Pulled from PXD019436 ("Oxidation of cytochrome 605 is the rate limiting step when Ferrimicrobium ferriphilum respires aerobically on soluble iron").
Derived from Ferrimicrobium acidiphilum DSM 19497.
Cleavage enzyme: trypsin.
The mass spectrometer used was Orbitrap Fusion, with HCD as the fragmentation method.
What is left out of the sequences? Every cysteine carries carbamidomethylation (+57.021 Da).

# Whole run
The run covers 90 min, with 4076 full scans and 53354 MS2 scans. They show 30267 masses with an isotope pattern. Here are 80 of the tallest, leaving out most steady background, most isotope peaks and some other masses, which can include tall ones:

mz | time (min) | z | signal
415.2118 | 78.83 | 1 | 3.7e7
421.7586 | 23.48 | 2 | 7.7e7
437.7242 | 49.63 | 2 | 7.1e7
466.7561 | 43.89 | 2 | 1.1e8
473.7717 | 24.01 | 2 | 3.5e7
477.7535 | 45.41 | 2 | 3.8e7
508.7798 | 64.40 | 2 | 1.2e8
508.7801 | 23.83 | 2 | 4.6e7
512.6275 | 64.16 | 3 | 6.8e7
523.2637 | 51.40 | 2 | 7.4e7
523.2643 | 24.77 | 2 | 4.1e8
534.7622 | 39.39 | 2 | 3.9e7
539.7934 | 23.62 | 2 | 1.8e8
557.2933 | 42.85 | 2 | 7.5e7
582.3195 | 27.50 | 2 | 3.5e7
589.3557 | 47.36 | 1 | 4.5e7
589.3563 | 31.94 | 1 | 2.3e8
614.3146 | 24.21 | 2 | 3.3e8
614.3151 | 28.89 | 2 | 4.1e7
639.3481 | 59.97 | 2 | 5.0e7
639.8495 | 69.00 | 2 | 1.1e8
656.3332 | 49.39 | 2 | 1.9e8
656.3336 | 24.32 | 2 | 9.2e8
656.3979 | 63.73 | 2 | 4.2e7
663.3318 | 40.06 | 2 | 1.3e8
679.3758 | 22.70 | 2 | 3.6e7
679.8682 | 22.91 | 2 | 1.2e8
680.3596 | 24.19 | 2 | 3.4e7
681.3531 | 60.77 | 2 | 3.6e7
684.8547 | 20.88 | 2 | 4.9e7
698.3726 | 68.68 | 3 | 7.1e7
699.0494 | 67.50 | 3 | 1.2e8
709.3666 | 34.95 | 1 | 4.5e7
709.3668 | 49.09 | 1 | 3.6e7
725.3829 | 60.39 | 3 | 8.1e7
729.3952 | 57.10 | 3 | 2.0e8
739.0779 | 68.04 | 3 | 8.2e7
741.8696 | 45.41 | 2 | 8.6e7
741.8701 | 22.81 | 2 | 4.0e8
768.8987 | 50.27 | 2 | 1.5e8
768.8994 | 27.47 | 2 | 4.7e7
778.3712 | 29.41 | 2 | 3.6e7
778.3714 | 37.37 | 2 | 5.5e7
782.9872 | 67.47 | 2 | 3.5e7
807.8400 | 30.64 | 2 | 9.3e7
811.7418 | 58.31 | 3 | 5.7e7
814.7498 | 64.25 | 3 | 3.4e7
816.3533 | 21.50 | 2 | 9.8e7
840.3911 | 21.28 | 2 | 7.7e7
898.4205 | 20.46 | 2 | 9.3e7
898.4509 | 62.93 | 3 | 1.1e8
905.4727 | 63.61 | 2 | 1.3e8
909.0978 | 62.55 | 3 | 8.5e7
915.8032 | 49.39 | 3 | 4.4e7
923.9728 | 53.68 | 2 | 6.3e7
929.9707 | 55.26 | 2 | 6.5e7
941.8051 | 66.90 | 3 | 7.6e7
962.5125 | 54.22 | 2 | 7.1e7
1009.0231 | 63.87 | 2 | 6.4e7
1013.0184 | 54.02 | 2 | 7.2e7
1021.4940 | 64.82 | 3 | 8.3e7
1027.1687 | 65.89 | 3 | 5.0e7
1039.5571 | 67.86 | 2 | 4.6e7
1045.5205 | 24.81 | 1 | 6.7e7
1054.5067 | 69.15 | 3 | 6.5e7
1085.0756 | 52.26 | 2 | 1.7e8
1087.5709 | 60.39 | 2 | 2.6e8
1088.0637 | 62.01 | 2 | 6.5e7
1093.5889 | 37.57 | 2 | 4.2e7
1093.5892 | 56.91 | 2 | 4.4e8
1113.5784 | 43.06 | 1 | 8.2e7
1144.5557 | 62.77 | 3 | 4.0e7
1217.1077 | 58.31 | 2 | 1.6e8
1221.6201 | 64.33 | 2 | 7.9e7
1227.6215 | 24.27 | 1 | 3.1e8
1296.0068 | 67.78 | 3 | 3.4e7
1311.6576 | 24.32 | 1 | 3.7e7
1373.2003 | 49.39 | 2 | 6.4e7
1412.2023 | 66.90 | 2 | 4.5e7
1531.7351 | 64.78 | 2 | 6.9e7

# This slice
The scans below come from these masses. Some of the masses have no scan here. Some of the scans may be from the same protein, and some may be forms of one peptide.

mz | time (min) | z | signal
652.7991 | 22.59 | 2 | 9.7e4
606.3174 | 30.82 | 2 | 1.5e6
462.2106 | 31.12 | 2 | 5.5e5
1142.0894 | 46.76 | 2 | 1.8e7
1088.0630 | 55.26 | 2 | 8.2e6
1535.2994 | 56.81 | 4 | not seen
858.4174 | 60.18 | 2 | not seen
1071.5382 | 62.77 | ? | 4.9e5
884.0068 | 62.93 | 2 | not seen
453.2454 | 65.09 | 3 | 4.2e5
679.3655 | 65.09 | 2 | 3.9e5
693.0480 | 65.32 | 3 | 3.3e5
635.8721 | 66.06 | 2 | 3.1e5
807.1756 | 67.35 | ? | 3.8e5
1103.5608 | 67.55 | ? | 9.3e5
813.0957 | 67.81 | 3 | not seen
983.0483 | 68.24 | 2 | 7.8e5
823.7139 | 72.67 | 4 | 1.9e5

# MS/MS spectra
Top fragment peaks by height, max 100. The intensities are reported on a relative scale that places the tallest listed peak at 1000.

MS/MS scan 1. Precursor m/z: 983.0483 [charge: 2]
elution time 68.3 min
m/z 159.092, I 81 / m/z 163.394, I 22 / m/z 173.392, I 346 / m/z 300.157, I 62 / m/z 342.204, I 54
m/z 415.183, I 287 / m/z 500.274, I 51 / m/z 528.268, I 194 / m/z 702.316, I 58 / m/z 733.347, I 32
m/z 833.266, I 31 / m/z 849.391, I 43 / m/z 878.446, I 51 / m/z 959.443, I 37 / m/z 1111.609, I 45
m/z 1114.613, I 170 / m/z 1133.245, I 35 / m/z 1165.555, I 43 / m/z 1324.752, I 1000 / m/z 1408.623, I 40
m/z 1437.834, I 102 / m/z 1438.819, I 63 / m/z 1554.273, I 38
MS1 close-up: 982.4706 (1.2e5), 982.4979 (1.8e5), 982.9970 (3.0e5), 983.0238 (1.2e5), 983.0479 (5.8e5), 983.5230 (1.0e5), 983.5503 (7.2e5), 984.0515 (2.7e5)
Ions assigned:
1114.613,y10
1324.752,y12 +PL
1437.834,y13 +I
300.157,b3 +DAL
415.183,b4 +D
528.268,b5 +I
500.274,y9-H2O^2+
342.204,LDI internal
Candidate sequences:
1. DALDIIPLPSSLEEALLR: probable

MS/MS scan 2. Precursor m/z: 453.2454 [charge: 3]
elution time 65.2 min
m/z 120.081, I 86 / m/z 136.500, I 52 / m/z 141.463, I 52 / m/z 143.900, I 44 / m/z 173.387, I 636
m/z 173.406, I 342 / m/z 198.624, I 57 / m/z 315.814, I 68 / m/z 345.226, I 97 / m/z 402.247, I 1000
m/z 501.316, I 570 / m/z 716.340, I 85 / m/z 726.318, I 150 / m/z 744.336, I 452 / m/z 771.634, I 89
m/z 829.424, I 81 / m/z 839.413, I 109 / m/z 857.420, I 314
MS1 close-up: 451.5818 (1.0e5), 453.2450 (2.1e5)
Ions assigned:
345.226,y3 +GLR
402.247,y4 +G
501.316,y5 +V
744.336,b7
857.420,b8 +L
726.318,b7-H2O
839.413,b8-H2O
716.340,a7
829.424,a8
120.081,imm F
Candidate sequences:
1. LHSDFSGLVGGLR: probable

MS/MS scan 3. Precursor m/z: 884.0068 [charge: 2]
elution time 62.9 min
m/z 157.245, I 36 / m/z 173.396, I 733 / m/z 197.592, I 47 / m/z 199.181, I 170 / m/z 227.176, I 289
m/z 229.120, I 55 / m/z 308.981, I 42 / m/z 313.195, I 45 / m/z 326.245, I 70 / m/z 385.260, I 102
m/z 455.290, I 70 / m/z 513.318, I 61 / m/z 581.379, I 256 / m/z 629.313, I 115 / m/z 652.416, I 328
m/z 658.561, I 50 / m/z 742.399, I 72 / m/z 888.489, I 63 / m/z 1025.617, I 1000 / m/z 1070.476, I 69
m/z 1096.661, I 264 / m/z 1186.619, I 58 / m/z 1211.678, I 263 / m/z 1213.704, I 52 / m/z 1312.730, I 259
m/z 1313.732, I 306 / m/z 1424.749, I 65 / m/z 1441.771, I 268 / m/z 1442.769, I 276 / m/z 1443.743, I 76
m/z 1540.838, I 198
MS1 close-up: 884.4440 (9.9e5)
Ions assigned:
385.260,y3 +PLR
581.379,y5 +PV
652.416,y6 +A
1025.617,y9 +PYL
513.318,y9^2+
1096.661,y10 +A
1211.678,y11 +D
1312.730,y12 +T
1441.771,y13 +E
1540.838,y14 +V
227.176,b2 +IL
326.245,b3 +V
455.290,b4 +E
742.399,b7 +TDA
1424.749,y13-NH3
199.181,a2
229.120,VE internal
1313.732,y12 isotope
1442.769,y13 isotope
Candidate sequences:
1. ILVETDAPYLAPVPLR: secure

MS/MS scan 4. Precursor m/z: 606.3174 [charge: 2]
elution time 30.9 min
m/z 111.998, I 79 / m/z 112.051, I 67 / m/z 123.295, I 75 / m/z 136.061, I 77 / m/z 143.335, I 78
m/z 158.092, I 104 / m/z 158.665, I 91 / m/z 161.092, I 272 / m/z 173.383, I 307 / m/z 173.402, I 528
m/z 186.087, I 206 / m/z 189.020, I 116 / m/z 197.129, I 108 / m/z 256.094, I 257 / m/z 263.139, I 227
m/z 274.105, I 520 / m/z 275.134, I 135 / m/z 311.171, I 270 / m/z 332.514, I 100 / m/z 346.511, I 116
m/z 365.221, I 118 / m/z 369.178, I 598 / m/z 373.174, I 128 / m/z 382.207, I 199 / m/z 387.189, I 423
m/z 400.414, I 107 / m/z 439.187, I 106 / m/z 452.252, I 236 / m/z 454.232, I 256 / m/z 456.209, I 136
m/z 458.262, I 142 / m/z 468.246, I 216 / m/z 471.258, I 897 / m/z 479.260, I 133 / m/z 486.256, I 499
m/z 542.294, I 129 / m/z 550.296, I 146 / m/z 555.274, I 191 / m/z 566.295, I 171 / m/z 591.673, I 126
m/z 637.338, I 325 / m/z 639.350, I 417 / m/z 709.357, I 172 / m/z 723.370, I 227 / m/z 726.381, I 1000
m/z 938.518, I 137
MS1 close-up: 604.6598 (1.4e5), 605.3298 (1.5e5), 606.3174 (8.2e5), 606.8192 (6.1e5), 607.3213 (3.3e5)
Ions assigned: nothing assigned
Candidate sequences: no confident match

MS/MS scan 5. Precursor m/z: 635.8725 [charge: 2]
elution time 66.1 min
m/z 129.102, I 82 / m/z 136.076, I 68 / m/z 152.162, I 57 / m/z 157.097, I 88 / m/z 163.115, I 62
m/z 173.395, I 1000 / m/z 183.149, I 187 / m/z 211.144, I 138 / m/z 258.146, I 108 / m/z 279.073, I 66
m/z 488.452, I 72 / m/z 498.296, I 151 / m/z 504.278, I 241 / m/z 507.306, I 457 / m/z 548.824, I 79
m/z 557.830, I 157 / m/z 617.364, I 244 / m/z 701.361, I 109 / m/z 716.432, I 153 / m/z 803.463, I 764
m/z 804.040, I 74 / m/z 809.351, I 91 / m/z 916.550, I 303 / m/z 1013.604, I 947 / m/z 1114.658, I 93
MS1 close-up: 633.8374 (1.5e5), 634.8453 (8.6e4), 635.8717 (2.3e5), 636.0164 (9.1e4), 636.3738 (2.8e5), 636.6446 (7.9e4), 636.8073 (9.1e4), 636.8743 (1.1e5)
Ions assigned:
504.278,y4
617.364,y5 +L
716.432,y6 +V
803.463,y7 +S
916.550,y8 +L
1013.604,y9 +P
507.306,y9^2+
1114.658,y10 +T
557.830,y10^2+
157.097,b2 +GV
258.146,b3 +T
498.296,y9-H2O^2+
548.824,y10-H2O^2+
129.102,a2
183.149,PL-CO internal
211.144,PL internal
Candidate sequences:
1. GVTPLSVLSELR: secure

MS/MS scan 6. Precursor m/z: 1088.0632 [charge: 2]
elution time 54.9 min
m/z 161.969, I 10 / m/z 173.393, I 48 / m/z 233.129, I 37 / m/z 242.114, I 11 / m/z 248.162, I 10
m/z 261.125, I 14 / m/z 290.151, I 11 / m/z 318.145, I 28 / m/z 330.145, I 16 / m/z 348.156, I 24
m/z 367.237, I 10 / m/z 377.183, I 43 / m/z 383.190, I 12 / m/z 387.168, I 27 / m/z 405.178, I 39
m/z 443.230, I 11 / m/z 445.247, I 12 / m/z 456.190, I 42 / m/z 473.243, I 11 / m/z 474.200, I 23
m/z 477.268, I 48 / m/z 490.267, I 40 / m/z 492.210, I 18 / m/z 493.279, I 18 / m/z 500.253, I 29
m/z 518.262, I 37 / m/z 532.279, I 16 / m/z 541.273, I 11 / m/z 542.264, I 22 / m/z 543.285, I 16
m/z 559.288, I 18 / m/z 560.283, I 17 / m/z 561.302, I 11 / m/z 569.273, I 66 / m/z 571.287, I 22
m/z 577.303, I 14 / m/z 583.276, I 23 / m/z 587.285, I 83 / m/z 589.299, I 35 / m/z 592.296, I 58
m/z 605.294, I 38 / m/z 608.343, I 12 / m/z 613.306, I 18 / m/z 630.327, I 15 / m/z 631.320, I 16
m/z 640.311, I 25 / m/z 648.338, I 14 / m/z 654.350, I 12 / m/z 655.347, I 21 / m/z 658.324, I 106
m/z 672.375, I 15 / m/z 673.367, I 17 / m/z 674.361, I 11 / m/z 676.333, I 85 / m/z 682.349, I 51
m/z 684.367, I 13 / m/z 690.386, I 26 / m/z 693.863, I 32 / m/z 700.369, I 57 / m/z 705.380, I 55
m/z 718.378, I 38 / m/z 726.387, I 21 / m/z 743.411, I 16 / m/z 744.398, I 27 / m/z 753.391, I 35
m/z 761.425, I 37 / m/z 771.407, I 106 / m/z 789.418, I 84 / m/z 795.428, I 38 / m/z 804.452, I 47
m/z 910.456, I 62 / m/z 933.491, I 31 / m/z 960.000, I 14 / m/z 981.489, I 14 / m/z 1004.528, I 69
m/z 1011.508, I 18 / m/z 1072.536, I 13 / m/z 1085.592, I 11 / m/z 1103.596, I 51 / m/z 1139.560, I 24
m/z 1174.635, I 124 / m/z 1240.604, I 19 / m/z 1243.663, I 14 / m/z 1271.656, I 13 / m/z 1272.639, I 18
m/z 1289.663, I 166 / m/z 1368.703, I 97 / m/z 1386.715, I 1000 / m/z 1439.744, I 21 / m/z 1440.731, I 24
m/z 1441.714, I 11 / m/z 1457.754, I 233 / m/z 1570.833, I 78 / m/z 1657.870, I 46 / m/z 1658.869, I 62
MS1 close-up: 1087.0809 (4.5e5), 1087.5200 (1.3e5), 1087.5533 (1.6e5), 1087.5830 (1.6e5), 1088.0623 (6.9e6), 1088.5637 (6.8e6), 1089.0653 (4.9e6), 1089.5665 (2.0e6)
Ions assigned: nothing assigned
Candidate sequences: none found

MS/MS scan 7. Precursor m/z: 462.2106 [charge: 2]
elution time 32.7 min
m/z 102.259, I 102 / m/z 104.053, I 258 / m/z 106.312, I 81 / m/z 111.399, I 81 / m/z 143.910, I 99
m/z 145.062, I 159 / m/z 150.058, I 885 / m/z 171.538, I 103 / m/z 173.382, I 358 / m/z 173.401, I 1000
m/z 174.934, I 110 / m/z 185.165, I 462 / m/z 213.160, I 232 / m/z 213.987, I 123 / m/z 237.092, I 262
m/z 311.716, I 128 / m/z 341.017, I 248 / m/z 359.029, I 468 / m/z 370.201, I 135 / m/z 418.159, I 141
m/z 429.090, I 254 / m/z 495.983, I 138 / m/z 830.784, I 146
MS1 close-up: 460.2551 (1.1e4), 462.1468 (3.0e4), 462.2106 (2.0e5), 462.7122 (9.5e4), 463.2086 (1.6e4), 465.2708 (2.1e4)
Ions assigned: nothing assigned
Candidate sequences: none found

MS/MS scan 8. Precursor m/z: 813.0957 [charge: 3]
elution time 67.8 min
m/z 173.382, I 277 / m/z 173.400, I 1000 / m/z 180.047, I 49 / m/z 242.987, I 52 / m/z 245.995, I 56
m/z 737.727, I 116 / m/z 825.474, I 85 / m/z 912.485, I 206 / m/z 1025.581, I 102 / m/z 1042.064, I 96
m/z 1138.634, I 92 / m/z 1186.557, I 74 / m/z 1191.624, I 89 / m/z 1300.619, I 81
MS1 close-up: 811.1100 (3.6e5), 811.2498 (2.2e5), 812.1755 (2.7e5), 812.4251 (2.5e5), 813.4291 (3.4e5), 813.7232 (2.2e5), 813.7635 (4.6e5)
Ions assigned:
825.474,y7
912.485,y8 +S
1025.581,y9 +I
1186.557,b10
Candidate sequences:
1. DLQAEHDLTYIIISHDLSVVR: uncertain

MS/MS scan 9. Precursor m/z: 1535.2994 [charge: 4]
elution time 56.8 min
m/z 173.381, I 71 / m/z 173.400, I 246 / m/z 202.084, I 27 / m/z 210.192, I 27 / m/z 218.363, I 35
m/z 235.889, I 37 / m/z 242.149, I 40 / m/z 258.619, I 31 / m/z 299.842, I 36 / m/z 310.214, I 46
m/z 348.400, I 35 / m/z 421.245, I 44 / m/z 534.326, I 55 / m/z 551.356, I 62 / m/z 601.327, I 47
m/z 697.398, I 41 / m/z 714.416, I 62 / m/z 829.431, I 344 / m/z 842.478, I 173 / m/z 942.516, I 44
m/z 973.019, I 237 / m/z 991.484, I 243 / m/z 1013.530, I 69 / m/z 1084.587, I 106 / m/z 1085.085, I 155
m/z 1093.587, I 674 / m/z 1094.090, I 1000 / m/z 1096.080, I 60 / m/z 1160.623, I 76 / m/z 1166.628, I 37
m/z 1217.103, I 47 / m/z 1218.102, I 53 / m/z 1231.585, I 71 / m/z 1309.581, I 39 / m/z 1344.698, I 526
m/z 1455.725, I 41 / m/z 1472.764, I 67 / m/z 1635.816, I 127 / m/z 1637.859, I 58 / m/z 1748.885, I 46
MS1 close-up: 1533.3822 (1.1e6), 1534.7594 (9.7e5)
Ions assigned: nothing assigned
Candidate sequences: no reliable match

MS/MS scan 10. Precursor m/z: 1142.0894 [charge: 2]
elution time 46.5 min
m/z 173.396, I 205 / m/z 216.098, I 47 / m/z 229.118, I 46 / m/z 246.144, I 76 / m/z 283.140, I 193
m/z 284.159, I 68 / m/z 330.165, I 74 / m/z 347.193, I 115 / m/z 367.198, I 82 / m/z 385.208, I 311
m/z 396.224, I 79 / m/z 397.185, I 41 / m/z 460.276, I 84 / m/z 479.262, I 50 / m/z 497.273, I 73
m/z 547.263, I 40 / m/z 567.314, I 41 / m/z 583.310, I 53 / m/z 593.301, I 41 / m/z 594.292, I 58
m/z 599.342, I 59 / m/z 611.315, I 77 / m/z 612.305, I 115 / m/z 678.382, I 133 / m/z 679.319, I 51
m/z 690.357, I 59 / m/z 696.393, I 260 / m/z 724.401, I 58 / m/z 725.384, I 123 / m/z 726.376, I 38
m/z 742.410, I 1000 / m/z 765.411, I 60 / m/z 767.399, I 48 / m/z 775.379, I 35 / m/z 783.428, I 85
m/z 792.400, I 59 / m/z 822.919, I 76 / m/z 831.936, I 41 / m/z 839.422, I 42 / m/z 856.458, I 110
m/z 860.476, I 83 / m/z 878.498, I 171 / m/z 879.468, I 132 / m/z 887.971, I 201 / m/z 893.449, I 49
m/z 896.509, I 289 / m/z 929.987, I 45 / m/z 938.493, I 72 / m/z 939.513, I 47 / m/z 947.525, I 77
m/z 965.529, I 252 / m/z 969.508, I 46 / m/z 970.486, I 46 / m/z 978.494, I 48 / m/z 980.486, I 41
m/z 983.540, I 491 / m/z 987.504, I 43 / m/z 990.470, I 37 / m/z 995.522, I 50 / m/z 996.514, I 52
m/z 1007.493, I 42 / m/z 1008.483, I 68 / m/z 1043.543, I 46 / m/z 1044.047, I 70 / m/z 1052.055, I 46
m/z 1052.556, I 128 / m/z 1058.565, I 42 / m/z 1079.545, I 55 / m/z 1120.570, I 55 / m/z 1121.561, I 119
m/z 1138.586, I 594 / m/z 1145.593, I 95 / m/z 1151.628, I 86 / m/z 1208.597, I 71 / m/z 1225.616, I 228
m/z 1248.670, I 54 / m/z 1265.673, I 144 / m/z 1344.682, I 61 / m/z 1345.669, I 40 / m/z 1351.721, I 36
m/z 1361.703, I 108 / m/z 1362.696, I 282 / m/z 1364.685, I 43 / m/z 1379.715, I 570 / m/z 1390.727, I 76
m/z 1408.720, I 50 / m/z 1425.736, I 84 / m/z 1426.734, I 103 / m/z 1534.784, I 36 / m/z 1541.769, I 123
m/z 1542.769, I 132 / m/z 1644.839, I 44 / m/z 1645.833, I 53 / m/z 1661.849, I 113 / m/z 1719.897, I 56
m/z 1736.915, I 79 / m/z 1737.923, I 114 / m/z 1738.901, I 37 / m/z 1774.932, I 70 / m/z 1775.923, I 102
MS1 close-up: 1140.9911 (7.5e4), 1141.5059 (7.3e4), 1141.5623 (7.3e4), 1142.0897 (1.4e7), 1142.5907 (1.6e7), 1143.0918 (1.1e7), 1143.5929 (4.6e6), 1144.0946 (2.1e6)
Ions assigned: nothing assigned
Candidate sequences: no peptide assigned

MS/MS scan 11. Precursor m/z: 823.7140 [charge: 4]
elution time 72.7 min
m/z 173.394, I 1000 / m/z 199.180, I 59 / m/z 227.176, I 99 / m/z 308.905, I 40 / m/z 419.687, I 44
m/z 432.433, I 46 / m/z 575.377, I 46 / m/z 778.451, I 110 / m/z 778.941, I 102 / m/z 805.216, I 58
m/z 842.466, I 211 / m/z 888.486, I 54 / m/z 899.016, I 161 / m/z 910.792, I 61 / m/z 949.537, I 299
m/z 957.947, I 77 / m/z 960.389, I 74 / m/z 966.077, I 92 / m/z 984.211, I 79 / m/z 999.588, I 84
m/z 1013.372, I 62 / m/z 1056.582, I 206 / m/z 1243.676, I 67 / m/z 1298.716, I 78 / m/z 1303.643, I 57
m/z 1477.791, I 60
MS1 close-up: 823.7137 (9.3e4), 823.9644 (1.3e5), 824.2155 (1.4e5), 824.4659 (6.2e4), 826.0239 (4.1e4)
Ions assigned:
888.486,y7
1243.676,y10 +LEL
778.451,y13^2+ +AQI
842.466,y14^2+ +Q
899.016,y15^2+ +I
949.537,y16^2+ +T
1056.582,y18^2+ +DV
227.176,b2 +LL
1477.791,b14-H2O
199.180,a2
Candidate sequences:
1. LLILDEPTTALDVTIQAQILELLEDLKDR: probable

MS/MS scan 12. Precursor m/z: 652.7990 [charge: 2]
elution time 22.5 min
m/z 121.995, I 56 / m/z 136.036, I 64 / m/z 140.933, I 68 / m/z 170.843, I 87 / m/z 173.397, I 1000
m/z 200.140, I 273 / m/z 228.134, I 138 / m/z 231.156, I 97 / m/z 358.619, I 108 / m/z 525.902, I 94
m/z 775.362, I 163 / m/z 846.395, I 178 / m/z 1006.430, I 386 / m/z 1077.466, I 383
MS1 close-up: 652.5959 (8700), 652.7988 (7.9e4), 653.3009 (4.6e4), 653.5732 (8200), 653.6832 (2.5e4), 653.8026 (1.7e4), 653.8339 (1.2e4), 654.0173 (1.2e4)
Ions assigned:
775.362,y6
846.395,y7 +A
1006.430,y8 +C
1077.466,y9 +A
228.134,b2 +NL
200.140,a2
Candidate sequences:
1. NLACADDIEQR: probable

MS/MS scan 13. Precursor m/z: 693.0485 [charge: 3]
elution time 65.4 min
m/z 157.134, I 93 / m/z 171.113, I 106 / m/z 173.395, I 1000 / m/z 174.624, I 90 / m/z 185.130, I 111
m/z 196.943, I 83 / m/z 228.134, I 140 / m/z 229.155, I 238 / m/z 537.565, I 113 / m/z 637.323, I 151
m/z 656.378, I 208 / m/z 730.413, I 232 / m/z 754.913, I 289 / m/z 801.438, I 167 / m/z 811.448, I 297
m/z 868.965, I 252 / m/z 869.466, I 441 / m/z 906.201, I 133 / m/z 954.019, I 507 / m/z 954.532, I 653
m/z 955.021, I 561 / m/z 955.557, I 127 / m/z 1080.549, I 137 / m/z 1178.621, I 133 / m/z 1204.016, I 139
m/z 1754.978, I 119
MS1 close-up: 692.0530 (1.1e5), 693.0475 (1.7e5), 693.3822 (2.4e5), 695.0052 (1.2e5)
Ions assigned:
730.413,y7
801.438,y8 +A
754.913,y15^2+
868.965,y17^2+ +DI
954.019,y19^2+ +GL
171.113,b2 +AV
228.134,b3 +G
811.448,b8
1178.621,y12-NH3
869.466,y17^2+ isotope
Candidate sequences:
1. AVGLDIIEAASHVAPGQTSLK: probable

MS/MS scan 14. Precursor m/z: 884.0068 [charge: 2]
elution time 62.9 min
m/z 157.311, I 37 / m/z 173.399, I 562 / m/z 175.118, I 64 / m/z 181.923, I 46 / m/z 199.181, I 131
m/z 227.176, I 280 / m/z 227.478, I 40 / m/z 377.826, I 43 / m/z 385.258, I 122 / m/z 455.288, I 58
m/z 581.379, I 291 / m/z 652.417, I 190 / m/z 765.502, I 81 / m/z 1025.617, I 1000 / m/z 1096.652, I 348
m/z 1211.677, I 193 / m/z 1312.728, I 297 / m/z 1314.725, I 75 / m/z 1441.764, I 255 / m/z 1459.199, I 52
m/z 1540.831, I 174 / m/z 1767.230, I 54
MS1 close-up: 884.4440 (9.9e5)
The same precursor as scan 3 and at about the same time. The peaks in common include scan 3's y5, y6, y9, y10, y11, y12, y13 and y14.
Ions assigned:
175.118,y1 +R
385.258,y3 +PL
581.379,y5 +PV
652.417,y6 +A
765.502,y7 +L
1025.617,y9 +PY
1096.652,y10 +A
1211.677,y11 +D
1312.728,y12 +T
1441.764,y13 +E
1540.831,y14 +V
227.176,b2 +IL
455.288,b4 +VE
199.181,a2
Candidate sequences:
1. ILVETDAPYLAPVPLR: secure

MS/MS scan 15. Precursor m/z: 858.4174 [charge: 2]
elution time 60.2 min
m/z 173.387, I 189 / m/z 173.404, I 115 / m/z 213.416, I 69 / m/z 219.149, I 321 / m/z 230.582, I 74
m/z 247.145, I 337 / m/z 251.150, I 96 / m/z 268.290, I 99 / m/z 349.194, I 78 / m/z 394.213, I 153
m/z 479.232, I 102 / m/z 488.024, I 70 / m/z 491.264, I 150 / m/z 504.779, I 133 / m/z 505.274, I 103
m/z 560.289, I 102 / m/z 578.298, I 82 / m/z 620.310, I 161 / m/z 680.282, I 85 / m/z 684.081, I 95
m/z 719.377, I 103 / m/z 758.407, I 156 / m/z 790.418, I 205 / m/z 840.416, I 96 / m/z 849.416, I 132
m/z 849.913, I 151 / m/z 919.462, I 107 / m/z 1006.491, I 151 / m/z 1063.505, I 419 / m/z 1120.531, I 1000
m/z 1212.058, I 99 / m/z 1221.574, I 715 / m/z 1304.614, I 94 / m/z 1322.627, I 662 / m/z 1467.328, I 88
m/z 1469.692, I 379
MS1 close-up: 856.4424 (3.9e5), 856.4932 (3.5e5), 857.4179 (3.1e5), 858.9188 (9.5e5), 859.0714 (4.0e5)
Ions assigned:
491.264,y4
620.310,y5 +E
719.377,y6 +V
790.418,y7 +A
919.462,y8 +E
1006.491,y9 +S
1063.505,y10 +G
1120.531,y11 +G
1221.574,y12 +T
1322.627,y13 +T
1469.692,y14 +F
247.145,b2 +VF
394.213,b3 +F
1304.614,y13-H2O
578.298,b5-H2O
219.149,a2
849.416,parent-H2O^2+
849.913,parent-NH3^2+
Candidate sequences:
1. VFFTTGGSEAVESAWK: secure

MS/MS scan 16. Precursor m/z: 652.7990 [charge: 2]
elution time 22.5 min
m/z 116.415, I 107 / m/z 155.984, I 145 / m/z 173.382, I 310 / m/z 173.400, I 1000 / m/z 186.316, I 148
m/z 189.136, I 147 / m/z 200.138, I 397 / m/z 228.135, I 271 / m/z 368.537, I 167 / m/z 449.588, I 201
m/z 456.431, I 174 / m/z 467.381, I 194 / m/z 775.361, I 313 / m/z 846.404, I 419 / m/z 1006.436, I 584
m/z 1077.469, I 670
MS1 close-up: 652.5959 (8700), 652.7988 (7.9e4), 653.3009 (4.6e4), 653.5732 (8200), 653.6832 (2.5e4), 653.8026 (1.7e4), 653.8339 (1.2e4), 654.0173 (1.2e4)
The same precursor as scan 12 and at about the same time. Shared peaks include scan 12's b2, y6, y7, y8 and y9.
Ions assigned:
775.361,y6
846.404,y7 +A
1006.436,y8 +C
1077.469,y9 +A
228.135,b2 +NL
200.138,a2
Candidate sequences:
1. NLACADDIEQR: probable

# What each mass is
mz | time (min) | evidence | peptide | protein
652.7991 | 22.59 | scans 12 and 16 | NLACADDIEQR | bioK1
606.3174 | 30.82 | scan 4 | unknown | -
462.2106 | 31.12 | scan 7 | unknown | -
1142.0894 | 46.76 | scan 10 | unknown | -
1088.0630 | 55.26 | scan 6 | unknown | -
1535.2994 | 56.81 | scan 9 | unknown | -
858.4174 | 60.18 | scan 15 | VFFTTGGSEAVESAWK | bioK1
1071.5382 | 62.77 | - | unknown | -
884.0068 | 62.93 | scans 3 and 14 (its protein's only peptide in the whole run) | ILVETDAPYLAPVPLR | ycfH (rests on one peptide)
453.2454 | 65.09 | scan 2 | LHSDFSGLVGGLR | ER-bound oxygenase mpaB/mpaB'/Rubber oxygenase catalytic domain-containing protein (A0A0D8FU16)
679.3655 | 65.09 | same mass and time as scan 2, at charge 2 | LHSDFSGLVGGLR | ER-bound oxygenase mpaB/mpaB'/Rubber oxygenase catalytic domain-containing protein (A0A0D8FU16)
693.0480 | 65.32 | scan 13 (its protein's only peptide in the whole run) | AVGLDIIEAASHVAPGQTSLK | rocA2 (rests on one peptide)
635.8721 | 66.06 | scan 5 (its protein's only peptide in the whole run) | GVTPLSVLSELR | trpA (rests on one peptide)
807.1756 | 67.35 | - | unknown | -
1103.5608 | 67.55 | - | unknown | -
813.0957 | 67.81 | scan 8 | DLQAEHDLTYIIISHDLSVVR (uncertain) | gsiA2, if the peptide is right
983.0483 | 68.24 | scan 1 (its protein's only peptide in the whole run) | DALDIIPLPSSLEEALLR | glnA2 (rests on one peptide)
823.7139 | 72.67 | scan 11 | LLILDEPTTALDVTIQAQILELLEDLKDR | gsiA2

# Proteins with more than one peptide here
- Scans 12, 15 and 16: 2 peptides of L-lysine--8-amino-7-oxononanoate transaminase (bioK1, A0A0D8FYE0). These scans cover residues 109-124 and 196-206 of its 453 residues.